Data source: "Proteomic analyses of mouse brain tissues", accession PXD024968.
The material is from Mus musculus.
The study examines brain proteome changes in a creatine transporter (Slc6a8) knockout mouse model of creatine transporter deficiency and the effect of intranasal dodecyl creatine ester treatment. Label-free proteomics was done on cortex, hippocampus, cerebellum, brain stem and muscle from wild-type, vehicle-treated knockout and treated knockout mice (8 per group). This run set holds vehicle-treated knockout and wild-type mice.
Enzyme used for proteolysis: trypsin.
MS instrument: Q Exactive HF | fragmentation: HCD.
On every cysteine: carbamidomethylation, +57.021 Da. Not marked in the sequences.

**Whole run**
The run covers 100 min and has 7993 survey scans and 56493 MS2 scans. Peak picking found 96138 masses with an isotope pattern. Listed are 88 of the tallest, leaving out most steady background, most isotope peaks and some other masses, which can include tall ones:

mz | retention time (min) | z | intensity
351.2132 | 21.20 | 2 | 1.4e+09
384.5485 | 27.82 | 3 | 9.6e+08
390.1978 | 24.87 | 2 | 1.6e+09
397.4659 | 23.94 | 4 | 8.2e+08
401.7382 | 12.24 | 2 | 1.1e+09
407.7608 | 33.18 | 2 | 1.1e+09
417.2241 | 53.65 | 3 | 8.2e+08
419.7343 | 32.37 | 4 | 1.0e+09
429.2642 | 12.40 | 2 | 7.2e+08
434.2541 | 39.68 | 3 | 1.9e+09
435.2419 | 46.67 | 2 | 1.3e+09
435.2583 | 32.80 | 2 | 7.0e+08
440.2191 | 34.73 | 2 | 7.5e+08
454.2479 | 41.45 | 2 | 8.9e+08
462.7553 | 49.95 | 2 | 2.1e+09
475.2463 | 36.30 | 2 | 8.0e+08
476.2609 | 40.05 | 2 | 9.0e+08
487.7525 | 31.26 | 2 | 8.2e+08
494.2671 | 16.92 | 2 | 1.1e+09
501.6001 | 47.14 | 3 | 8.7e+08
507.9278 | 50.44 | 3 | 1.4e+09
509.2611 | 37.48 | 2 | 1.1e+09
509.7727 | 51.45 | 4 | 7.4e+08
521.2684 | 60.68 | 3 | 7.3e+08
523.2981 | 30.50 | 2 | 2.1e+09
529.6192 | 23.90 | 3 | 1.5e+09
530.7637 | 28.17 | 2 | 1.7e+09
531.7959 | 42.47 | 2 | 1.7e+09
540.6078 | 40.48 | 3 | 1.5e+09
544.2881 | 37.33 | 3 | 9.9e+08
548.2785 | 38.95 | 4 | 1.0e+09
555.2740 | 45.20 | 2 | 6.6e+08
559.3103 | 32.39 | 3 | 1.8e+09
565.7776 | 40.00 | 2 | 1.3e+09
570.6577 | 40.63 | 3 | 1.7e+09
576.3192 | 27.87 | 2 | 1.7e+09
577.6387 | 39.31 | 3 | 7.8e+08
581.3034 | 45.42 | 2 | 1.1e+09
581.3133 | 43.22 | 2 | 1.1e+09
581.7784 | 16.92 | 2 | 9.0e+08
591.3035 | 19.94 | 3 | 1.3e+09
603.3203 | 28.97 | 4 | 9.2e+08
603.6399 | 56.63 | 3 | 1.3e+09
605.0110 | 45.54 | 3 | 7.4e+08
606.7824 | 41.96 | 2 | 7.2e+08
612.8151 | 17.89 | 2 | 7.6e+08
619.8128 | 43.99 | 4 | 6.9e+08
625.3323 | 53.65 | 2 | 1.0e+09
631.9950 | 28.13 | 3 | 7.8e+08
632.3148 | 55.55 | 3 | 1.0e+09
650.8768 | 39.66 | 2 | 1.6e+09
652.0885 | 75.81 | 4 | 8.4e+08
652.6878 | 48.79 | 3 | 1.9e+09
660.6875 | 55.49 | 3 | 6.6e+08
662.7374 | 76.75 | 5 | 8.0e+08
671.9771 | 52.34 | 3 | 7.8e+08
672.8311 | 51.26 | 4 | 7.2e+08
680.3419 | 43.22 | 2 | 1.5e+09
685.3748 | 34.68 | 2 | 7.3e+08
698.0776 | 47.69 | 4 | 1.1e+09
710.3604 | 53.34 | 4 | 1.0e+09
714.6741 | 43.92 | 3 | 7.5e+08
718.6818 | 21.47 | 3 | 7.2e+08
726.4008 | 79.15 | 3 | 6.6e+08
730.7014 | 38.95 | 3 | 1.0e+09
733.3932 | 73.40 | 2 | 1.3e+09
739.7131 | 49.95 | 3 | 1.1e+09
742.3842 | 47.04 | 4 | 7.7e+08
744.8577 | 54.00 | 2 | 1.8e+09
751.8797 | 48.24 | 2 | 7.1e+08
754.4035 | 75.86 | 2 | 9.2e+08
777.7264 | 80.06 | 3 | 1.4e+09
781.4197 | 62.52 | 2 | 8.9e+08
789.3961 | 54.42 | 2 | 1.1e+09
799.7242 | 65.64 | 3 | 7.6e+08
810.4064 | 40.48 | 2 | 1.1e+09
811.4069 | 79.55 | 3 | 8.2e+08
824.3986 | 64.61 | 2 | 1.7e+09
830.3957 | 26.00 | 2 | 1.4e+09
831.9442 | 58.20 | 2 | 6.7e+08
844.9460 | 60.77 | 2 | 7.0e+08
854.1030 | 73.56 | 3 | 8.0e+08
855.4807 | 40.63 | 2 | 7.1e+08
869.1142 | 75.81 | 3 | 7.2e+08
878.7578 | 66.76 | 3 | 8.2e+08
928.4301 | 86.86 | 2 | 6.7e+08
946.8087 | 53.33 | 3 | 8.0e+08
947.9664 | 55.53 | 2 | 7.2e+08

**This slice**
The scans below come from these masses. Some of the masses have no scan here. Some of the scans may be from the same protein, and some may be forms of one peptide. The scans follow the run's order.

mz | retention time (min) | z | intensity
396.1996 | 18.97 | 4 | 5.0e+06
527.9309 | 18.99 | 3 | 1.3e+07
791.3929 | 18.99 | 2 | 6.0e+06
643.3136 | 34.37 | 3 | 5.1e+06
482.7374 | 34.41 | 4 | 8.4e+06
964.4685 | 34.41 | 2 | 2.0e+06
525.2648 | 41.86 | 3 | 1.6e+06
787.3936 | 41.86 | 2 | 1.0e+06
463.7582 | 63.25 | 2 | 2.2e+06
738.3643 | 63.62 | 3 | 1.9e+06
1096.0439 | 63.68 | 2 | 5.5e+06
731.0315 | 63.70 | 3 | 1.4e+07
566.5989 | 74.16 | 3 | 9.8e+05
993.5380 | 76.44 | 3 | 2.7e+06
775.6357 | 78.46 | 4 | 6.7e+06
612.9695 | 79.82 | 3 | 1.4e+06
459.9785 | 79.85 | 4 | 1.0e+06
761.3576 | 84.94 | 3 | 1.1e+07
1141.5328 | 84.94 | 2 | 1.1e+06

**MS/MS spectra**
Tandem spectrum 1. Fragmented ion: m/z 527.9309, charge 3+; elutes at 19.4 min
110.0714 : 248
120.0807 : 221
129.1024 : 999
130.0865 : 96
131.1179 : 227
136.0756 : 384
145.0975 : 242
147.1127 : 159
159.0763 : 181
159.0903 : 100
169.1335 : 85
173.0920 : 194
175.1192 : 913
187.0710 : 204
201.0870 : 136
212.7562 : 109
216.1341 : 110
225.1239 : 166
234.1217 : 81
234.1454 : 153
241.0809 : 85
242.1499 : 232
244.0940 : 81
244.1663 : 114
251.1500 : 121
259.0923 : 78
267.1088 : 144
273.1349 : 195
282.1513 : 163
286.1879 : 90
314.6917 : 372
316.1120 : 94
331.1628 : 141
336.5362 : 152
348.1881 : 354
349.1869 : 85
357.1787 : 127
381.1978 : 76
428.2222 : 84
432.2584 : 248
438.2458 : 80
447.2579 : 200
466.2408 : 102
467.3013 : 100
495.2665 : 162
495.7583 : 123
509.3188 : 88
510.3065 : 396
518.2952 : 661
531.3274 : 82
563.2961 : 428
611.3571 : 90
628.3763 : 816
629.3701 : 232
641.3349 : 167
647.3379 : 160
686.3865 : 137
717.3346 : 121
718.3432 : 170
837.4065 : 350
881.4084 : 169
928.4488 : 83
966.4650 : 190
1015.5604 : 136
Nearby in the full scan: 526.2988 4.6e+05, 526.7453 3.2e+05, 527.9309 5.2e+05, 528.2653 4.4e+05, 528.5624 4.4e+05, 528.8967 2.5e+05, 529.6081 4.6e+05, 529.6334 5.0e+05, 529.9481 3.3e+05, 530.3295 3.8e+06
Explained peaks: y1 +R = 175.1192; y3 +KE = 432.2584; y4 +V = 531.3274; y5 +P = 628.3763; y5++ = 314.6917; y9 = 1015.5604; y11++ +HE = 641.3349; y5-NH3 = 611.3571; a2 = 273.1349; imm(H) = 110.0714; imm(W) = 159.0903
Putative IDs:
1. NWHEVNSSPVKER (confidence 0.99)
From: Myomesin 2 (Myom2, Q14BI5)

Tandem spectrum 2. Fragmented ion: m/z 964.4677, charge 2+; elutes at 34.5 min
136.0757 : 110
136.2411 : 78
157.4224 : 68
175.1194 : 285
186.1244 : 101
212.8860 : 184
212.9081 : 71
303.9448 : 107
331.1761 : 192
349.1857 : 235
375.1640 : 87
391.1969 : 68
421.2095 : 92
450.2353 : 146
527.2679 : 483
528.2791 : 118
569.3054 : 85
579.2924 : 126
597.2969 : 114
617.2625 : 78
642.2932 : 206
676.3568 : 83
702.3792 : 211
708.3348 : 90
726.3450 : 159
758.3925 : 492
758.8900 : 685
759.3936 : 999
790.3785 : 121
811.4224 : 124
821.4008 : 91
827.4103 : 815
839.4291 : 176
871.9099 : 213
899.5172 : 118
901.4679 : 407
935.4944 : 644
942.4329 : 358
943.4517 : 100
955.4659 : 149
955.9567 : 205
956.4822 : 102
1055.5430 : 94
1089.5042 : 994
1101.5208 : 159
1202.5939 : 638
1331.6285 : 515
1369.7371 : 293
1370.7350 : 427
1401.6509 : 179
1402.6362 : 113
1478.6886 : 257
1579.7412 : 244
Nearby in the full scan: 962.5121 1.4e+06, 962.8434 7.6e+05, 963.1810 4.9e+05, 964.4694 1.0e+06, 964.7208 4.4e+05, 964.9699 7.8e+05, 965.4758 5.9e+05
Explained peaks: y1 +R = 175.1194; y4 +SHQ = 527.2679; y5 +D = 642.2932; y7 +GK = 827.4103; y8 +D = 942.4329; y9 +F = 1089.5042; y10 +I = 1202.5939; y11 +E = 1331.6285; y12 +F = 1478.6886; y13 +T = 1579.7412; y13++ = 790.3785; y14++ +Y = 871.9099; b2 +GK = 186.1244; b3 +Y = 349.1857; b4 +T = 450.2353; b5 +F = 597.2969; b6 +E = 726.3450; b7 +I = 839.4291; b9 +FD = 1101.5208; b12 +GKD = 1401.6509; b3-H2O = 331.1761; b5-H2O = 579.2924; b6-H2O = 708.3348; a5 = 569.3054; p-H2O++ = 955.4659; p-NH3++ = 955.9567; imm(Y) = 136.0757
Putative IDs:
1. GKYTFEIFDGKDSHQR (confidence 0.99)
From: Myomesin 2 (Myom2, Q14BI5)

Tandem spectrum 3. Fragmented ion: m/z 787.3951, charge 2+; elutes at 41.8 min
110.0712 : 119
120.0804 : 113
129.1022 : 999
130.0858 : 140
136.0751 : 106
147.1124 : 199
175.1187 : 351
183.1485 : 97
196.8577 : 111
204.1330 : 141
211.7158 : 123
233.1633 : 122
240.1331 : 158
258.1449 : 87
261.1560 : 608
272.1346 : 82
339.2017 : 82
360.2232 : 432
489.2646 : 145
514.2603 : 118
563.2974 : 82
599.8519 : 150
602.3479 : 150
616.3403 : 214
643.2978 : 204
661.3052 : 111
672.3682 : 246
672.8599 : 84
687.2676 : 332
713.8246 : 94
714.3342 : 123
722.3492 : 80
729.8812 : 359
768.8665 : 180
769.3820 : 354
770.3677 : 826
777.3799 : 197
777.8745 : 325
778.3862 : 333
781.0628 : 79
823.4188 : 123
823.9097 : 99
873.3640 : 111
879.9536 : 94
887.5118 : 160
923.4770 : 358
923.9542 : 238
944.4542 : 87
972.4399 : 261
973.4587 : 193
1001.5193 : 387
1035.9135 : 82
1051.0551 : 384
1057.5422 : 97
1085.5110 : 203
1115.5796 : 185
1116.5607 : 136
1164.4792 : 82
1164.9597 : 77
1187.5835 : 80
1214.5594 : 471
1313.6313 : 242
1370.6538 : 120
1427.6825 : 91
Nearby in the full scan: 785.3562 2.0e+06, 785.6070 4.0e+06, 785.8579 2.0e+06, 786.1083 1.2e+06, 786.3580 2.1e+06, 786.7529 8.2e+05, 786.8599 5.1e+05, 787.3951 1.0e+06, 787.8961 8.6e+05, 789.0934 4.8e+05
Explained peaks: y1 +K = 147.1124; y2 +G = 204.1330; y3 +G = 261.1560; y4 +V = 360.2232; y5 +E = 489.2646; y6 +L = 602.3479; y9 +VSV = 887.5118; y13++ = 672.3682; y14++ +D = 729.8812; b6 = 687.2676; b8 +VS = 873.3640; b9 +V = 972.4399; b10 +L = 1085.5110; b11 +E = 1214.5594; b12 +V = 1313.6313; b13 +G = 1370.6538; b14 +G = 1427.6825; b14++ = 714.3342; y1-H2O = 129.1022; y1-NH3 = 130.0858; p-H2O++ = 778.3862
Putative IDs:
1. DDRGQDVSVLEVGGK (confidence 0.99)
From: Myomesin 2 (Myom2, Q14BI5)

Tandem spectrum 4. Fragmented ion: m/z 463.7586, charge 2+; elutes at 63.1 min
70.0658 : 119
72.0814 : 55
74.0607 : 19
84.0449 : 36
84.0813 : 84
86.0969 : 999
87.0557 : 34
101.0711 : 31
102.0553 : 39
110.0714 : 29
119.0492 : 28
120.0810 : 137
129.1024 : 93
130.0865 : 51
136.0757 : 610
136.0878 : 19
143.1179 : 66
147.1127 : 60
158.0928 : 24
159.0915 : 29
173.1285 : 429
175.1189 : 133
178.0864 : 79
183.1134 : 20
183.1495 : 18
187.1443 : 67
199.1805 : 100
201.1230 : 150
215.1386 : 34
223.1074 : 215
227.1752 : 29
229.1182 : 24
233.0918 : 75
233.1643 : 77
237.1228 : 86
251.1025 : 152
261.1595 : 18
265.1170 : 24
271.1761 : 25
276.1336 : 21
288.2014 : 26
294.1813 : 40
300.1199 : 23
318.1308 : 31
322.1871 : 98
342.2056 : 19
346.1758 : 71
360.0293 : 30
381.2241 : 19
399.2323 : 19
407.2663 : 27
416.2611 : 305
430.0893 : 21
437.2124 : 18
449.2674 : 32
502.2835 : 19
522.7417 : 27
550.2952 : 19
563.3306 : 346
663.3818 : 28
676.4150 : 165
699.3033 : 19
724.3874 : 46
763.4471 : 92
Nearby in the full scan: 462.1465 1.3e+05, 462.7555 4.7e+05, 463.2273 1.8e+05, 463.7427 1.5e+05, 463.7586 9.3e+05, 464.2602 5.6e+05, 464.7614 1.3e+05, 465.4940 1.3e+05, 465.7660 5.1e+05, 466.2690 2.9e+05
Explained peaks: y1 +R = 175.1189; y2 +L = 288.2014; y4 +GA = 416.2611; y5 +F = 563.3306; y6 +L = 676.4150; y7 +S = 763.4471; b2 +YS = 251.1025; y1-NH3 = 158.0928; y2-NH3 = 271.1761; y4-NH3 = 399.2323; b2-H2O = 233.0918; b3-H2O = 346.1758; a2 = 223.1074; internal-SL-CO = 173.1285; internal-SL-H2O = 183.1134; internal-SL = 201.1230; internal-LF-CO = 233.1643; internal-LF = 261.1595; internal-FGA = 276.1336; imm(L/I) = 86.0969; imm(F) = 120.0810; imm(Y) = 136.0757
Putative IDs:
1. YSLFGALR (confidence 0.99)
From: NADH-ubiquinone oxidoreductase chain 1 (Mtnd1, P03888)

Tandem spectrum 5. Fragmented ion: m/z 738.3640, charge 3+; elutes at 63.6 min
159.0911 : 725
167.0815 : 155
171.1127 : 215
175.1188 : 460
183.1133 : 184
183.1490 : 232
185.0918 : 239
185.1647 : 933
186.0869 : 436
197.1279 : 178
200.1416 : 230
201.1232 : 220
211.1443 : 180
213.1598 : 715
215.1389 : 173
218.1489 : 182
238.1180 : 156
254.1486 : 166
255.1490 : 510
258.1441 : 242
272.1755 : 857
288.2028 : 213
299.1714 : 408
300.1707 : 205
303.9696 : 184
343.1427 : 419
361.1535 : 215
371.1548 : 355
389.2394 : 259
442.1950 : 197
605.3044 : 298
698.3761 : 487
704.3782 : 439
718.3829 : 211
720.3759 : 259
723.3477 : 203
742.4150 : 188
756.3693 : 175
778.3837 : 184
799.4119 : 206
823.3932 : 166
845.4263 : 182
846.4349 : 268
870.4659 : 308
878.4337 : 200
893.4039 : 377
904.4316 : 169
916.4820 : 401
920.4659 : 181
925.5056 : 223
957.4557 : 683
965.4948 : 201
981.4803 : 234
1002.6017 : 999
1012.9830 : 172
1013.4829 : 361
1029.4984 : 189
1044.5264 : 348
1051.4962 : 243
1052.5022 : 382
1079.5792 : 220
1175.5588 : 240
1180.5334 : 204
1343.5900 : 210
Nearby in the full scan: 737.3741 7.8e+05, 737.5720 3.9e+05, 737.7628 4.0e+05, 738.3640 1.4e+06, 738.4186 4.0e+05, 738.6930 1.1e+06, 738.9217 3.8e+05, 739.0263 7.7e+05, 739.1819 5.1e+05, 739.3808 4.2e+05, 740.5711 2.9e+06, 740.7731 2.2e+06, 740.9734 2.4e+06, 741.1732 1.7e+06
Explained peaks: y3 +LEK = 389.2394; y6 +PPD = 698.3761; y7 +T = 799.4119; y9 +TE = 1029.4984; y10 +E(na) = 1180.5334; y11 +Y = 1343.5900; y13++ +VL = 778.3837; y15++ +DD = 893.4039; y16++ +K = 957.4557; b2 +WL = 300.1707; b7 = 870.4659; y2-H2O = 258.1441; a2 = 272.1755; imm(W) = 159.0911
Putative IDs:
1. WLKDDVLYETETPPDLEK, carrying a sodium ion in place of a proton (+21.982 Da) at an undetermined site (confidence 0.90)
From: Myomesin 2 (Myom2, Q14BI5)

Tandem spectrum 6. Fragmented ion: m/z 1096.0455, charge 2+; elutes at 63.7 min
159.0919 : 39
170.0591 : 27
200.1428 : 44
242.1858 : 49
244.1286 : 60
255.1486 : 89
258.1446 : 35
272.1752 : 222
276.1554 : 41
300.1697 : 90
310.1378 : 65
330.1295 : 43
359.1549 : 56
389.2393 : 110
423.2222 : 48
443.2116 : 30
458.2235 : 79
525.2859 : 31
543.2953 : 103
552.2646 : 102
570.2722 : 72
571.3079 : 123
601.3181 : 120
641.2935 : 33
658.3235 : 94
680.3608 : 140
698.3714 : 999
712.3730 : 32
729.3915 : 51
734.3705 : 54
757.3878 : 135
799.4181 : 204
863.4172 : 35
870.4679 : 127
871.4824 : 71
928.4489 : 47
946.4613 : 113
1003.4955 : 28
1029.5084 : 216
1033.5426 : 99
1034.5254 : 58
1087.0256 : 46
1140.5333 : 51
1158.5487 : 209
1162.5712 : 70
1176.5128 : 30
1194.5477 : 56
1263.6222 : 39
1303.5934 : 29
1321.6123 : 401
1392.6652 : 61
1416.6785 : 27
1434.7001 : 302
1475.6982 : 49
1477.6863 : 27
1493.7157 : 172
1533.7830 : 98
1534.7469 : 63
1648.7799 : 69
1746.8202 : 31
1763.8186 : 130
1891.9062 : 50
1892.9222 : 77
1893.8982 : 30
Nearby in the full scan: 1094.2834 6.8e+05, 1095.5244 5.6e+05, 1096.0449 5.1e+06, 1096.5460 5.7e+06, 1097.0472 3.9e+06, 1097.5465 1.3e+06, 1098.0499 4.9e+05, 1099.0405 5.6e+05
Against scan 5, the neutral mass is about 21.99 Da lighter. Shared peaks include that scan's b2, b7, y3, y6, y7 and y9. Shifted by that mass, divided by the ion's charge: that scan's y10 to 1158.5487, y11 to 1321.6123, y16++ to 946.4613.
Explained peaks: y2 +EK = 276.1554; y3 +L = 389.2393; y5 +PD = 601.3181; y6 +P = 698.3714; y7 +T = 799.4181; y9 +TE = 1029.5084; y10 +E = 1158.5487; y11 +Y = 1321.6123; y12 +L = 1434.7001; y14 +DV = 1648.7799; y15 +D = 1763.8186; y16 +K = 1891.9062; y16++ = 946.4613; b2 +WL = 300.1697; b4 +KD = 543.2953; b5 +D = 658.3235; b6 +V = 757.3878; b7 +L = 870.4679; b8 +Y = 1033.5426; b9 +E = 1162.5712; b10 +T = 1263.6222; b11 +E = 1392.6652; b12 +T = 1493.7157; y2-H2O = 258.1446; y6-H2O = 680.3608; y10-H2O = 1140.5333; y11-H2O = 1303.5934; y12-H2O = 1416.6785; b4-H2O = 525.2859; b5-NH3 = 641.2935; b12-H2O = 1475.6982; a2 = 272.1752; a6 = 729.3915; p-H2O++ = 1087.0256; internal-LK = 242.1858; internal-KD = 244.1286; internal-PPD = 310.1378; internal-DDV = 330.1295; internal-KDD = 359.1549; internal-PPDL = 423.2222; internal-DDVL = 443.2116; internal-KDDV = 458.2235; internal-PPDLE = 552.2646; imm(W) = 159.0919; y16 13C = 1892.9222
Putative IDs:
1. WLKDDVLYETETPPDLEK (confidence 0.99)
From: Myomesin 2 (Myom2, Q14BI5)

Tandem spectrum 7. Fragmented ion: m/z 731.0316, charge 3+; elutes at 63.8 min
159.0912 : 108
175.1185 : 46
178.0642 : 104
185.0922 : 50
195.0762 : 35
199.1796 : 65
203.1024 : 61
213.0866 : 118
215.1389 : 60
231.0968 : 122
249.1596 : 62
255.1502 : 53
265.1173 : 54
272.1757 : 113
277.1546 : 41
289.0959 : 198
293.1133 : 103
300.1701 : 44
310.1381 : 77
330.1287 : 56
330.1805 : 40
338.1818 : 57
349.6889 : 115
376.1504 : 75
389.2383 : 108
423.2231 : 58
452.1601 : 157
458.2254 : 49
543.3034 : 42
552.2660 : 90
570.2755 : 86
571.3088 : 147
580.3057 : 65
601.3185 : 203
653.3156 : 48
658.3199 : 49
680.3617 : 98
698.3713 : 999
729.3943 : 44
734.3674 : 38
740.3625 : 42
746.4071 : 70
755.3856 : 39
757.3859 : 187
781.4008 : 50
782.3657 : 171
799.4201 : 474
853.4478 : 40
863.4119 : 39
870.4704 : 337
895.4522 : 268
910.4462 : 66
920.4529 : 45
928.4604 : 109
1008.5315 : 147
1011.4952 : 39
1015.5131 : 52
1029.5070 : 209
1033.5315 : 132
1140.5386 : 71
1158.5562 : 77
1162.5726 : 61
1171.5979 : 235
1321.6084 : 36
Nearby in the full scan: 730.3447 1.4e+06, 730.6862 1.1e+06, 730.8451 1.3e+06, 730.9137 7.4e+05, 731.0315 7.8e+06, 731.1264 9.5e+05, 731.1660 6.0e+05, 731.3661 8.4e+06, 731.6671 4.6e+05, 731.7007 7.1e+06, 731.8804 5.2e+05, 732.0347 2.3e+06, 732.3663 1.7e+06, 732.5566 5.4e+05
Same neutral mass as scan 6, at another charge and at about the same time. The peaks in common include that scan's b9, y3, y5, y6, y7, y9, y10 and y11.
Explained peaks: y3 +LEK = 389.2383; y5 +PD = 601.3185; y6 +P = 698.3713; y6++ = 349.6889; y7 +T = 799.4201; y8 +E = 928.4604; y9 +T = 1029.5070; y10 +E = 1158.5562; y11 +Y = 1321.6084; b2 +WL = 300.1701; b5 +KDD = 658.3199; b6 +V = 757.3859; b7 +L = 870.4704; b8 +Y = 1033.5315; b9 +E = 1162.5726; y6-H2O = 680.3617; y7-H2O = 781.4008; y8-H2O = 910.4462; y9-H2O = 1011.4952; y10-H2O = 1140.5386; b6-NH3 = 740.3625; b7-NH3 = 853.4478; a2 = 272.1757; a6 = 729.3943; internal-PD-CO = 185.0922; internal-ET-CO = 203.1024; internal-PD = 213.0866; internal-ET = 231.0968; internal-LY-CO = 249.1596; internal-YE-CO = 265.1173; internal-LY = 277.1546; internal-YE = 293.1133; internal-PPD = 310.1381; internal-DDV = 330.1287; internal-PPDL = 423.2231; internal-KDDV = 458.2254; internal-PPDLE = 552.2660; imm(W) = 159.0912
Putative IDs:
1. WLKDDVLYETETPPDLEK (confidence 0.99)
From: Myomesin 2 (Myom2, Q14BI5)

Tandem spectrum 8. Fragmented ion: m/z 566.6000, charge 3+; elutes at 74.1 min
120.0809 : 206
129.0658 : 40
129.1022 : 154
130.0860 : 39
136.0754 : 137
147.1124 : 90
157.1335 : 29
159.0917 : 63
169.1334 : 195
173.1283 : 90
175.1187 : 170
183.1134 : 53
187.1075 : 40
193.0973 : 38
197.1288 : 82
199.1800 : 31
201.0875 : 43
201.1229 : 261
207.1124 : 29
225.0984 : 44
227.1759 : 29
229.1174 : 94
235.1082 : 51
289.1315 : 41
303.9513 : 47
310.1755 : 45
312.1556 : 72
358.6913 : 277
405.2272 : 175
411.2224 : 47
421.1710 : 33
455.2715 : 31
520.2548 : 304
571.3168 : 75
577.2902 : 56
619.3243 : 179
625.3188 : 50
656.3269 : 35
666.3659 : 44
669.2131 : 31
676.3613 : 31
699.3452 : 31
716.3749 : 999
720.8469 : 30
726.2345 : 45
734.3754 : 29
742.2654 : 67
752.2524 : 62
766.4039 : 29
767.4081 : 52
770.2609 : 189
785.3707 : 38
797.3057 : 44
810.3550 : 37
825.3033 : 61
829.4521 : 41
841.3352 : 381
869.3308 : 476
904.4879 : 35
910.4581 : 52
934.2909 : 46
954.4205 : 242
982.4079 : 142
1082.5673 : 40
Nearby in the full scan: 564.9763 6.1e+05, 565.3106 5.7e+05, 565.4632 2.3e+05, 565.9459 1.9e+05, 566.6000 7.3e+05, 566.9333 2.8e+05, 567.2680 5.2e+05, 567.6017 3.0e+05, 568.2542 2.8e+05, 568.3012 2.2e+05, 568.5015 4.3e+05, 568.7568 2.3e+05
Explained peaks: y1 +R = 175.1187; y3 +VM = 405.2272; y4 +D = 520.2548; y5 +V = 619.3243; y6 +P = 716.3749; y6++ = 358.6913; y7 +I = 829.4521; y11++ = 656.3269; y12++ +E = 720.8469; y13++ +E = 785.3707; b2 +GA = 129.0658; b6 = 669.2131; b7 +T = 770.2609; b8 +V = 869.3308; b9 +I = 982.4079; y2-NH3 = 289.1315; y6-NH3 = 699.3452; b7-H2O = 752.2524; a7 = 742.2654; a8 = 841.3352; a9 = 954.4205; internal-PV-CO = 169.1334; internal-TV-CO = 173.1283; internal-TV-H2O = 183.1134; internal-PV = 197.1288; internal-AE = 201.0875; internal-TV = 201.1229; internal-PVD = 312.1556; internal-PVDV = 411.2224
Putative IDs:
1. GAEEMETVIPVDVMR + a sodium ion in place of a proton (+21.982 Da) (site open) (confidence 0.90)
From: Parkinson disease protein 7 homolog (Park7, Q99LX0)

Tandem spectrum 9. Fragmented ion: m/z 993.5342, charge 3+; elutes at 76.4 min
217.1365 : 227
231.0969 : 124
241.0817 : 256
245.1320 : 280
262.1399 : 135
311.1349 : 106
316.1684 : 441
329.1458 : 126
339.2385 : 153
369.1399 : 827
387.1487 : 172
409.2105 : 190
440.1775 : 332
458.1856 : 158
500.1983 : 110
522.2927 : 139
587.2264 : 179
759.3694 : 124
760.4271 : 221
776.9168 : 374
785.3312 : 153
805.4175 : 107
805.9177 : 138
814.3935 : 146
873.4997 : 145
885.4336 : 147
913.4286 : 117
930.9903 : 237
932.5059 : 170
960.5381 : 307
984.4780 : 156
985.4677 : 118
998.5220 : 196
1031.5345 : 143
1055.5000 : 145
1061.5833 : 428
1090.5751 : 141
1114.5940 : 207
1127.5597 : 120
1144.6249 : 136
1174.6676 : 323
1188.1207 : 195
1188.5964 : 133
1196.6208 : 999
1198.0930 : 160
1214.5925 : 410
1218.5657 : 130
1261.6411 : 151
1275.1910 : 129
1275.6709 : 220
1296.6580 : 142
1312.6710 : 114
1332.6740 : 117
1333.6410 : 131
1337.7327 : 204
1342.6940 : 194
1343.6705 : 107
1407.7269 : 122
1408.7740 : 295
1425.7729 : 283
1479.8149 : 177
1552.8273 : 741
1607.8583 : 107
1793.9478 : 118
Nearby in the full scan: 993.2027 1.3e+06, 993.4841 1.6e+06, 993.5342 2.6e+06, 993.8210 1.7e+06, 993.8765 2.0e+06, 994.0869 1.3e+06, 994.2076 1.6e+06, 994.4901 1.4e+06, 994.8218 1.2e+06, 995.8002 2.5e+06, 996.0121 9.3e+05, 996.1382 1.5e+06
Explained peaks: y2 +DK = 262.1399; y3 +F = 409.2105; y4 +I = 522.2927; y6 +YE = 814.3935; y7 +A = 885.4336; y8 +L = 998.5220; y9 +E = 1127.5597; y10 +S = 1214.5925; y11 +K = 1342.6940; y13 +PL = 1552.8273; y13++ = 776.9168; y16++ +PTI = 932.5059; y22++ = 1275.1910; b2 +LM = 245.1320; b3 +A = 316.1684; b7 = 759.3694; b10 +IKN = 1114.5940; b13 +PTI = 1425.7729; b16-H2O++ = 873.4997; b25-NH3++ = 1407.7269; a2 = 217.1365; internal-PLK = 339.2385
Putative IDs:
1. LMALSNEIKNPTIPLKSELAYEIFDK with an M+1 precursor (confidence 0.85)
From: Myomesin 2 (Myom2, Q14BI5)

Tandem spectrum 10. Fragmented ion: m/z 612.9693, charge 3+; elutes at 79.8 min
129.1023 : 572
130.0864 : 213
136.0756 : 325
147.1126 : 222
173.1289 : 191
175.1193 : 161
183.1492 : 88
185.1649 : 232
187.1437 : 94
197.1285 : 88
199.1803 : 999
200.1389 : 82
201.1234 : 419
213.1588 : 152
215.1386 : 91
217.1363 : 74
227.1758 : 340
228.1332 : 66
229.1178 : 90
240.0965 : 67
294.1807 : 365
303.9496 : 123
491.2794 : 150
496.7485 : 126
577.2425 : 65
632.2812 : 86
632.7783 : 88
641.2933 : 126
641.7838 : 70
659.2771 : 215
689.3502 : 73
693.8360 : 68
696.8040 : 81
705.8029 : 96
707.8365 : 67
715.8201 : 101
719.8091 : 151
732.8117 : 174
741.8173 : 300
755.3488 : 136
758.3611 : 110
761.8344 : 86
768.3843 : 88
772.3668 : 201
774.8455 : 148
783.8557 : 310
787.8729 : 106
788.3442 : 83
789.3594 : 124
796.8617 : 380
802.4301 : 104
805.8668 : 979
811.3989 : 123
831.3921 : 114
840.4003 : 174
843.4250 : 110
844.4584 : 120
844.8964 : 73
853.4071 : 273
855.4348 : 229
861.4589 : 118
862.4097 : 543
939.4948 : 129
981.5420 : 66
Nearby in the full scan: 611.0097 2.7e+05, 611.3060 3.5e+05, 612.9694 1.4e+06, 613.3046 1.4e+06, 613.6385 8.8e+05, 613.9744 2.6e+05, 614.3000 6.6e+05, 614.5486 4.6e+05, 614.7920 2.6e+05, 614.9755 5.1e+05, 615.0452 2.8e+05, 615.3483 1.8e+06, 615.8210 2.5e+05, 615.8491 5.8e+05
Explained peaks: y1 +K = 147.1126; y2 +F = 294.1807; y7 = 843.4250; y11++ = 641.2933; y12++ +E = 705.8029; y13++ +V = 755.3488; y14++ +T = 805.8668; y15++ +L = 862.4097; b2 +IL = 227.1758; y1-H2O = 129.1023; y1-NH3 = 130.0864; y6-H2O = 768.3843; y11-H2O++ = 632.2812; y11-NH3++ = 632.7783; y12-H2O++ = 696.8040; y14-H2O++ = 796.8617; y15-H2O++ = 853.4071; a2 = 199.1803; internal-TV-CO = 173.1289; internal-LT-CO = 187.1437; internal-LT-H2O = 197.1285; internal-TV = 201.1234; internal-LT = 215.1386; internal-VE = 229.1178; imm(Y) = 136.0756
Putative IDs:
1. ILTVEGLTEGSLYEFK + a calcium ion in place of two protons (+37.947 Da) (site open) (confidence 0.90)
From: Myomesin 2 (Myom2, Q14BI5)

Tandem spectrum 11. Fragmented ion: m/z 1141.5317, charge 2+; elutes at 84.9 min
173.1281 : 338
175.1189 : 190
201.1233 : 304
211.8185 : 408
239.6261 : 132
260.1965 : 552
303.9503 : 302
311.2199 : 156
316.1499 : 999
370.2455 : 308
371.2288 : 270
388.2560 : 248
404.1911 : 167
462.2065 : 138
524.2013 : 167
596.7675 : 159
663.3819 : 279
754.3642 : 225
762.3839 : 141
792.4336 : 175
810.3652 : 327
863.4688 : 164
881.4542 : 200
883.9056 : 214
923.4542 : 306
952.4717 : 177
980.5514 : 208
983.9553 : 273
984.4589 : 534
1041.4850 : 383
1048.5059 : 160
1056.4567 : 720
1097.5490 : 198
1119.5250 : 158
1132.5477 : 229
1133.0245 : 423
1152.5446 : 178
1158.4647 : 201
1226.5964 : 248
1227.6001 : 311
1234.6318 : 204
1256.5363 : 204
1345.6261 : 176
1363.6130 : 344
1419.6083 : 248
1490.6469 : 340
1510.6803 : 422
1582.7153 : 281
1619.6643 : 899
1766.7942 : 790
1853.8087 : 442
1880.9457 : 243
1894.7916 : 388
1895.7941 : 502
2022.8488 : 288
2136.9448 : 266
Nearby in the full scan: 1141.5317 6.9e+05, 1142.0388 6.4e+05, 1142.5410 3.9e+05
Explained peaks: y2 +LK = 260.1965; y3 +Q = 388.2560; y5 +FQ = 663.3819; y6 +E = 792.4336; y7 +A = 863.4688; y9 +AY = 1097.5490; y10 +E = 1226.5964; y11 +D(na) = 1363.6130; y12 +F = 1510.6803; y15 +GQA = 1766.7942; y15++ = 883.9056; y16 +S = 1853.8087; y17++ +L = 983.9553; y18++ +D = 1041.4850; b2 +SL = 201.1233; b3 +D = 316.1499; b10 = 1056.4567; b12 +EA = 1256.5363; b13 +Y = 1419.6083; b14 +A = 1490.6469; b15 +E = 1619.6643; b17 +FQ = 1894.7916; b18 +Q = 2022.8488; y3-H2O = 370.2455; y3-NH3 = 371.2288; y11-H2O = 1345.6261; b8-H2O = 754.3642; a2 = 173.1281; p-H2O++ = 1132.5477; p-NH3++ = 1133.0245; internal-FQQ = 404.1911; y17++ 13C = 984.4589; y10 13C = 1227.6001; b17 13C = 1895.7941
Putative IDs:
1. SLDLSGQAFDEAYAEFQQLK with a sodium ion in place of a proton (+21.982 Da) (unlocalised) (confidence 0.90)
From: Myomesin 2 (Myom2, Q14BI5)

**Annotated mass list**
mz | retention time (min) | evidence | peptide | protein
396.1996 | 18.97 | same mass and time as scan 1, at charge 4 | NWHEVNSSPVKER | Myom2
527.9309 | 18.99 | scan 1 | NWHEVNSSPVKER | Myom2
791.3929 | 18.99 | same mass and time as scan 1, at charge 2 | NWHEVNSSPVKER | Myom2
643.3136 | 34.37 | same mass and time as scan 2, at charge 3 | GKYTFEIFDGKDSHQR | Myom2
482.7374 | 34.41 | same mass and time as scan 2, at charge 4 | GKYTFEIFDGKDSHQR | Myom2
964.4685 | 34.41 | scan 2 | GKYTFEIFDGKDSHQR | Myom2
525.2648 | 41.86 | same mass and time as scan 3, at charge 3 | DDRGQDVSVLEVGGK | Myom2
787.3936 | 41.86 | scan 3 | DDRGQDVSVLEVGGK | Myom2
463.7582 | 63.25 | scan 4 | YSLFGALR | Mtnd1
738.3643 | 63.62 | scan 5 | WLKDDVLYETETPPDLEK plus a sodium ion in place of a proton (+21.982 Da), site not determined | Myom2
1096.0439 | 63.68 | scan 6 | WLKDDVLYETETPPDLEK | Myom2
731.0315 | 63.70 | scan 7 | WLKDDVLYETETPPDLEK | Myom2
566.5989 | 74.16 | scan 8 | GAEEMETVIPVDVMR with a sodium ion in place of a proton (+21.982 Da); the site is not settled | Park7
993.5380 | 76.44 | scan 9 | LMALSNEIKNPTIPLKSELAYEIFDK with an M+1 precursor | Myom2
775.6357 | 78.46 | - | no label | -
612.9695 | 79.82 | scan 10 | ILTVEGLTEGSLYEFK and a calcium ion in place of two protons (+37.947 Da), position not fixed by the fragments | Myom2
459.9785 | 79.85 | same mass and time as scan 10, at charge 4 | ILTVEGLTEGSLYEFK with a calcium ion in place of two protons (+37.947 Da); the site is not settled | Myom2
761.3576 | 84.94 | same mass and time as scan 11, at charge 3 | SLDLSGQAFDEAYAEFQQLK and a sodium ion in place of a proton (+21.982 Da), position not fixed by the fragments | Myom2
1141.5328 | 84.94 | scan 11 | SLDLSGQAFDEAYAEFQQLK + a sodium ion in place of a proton (+21.982 Da) (site open) | Myom2

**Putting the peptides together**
- Scans 1, 2, 3, 5, 6, 7, 9, 10 and 11: 7 peptides of Myomesin 2 (Myom2, Q14BI5). These scans cover residues 756-784, 1004-1029, 1163-1180, 1204-1218 and 1299-1334 of its 1463 residues.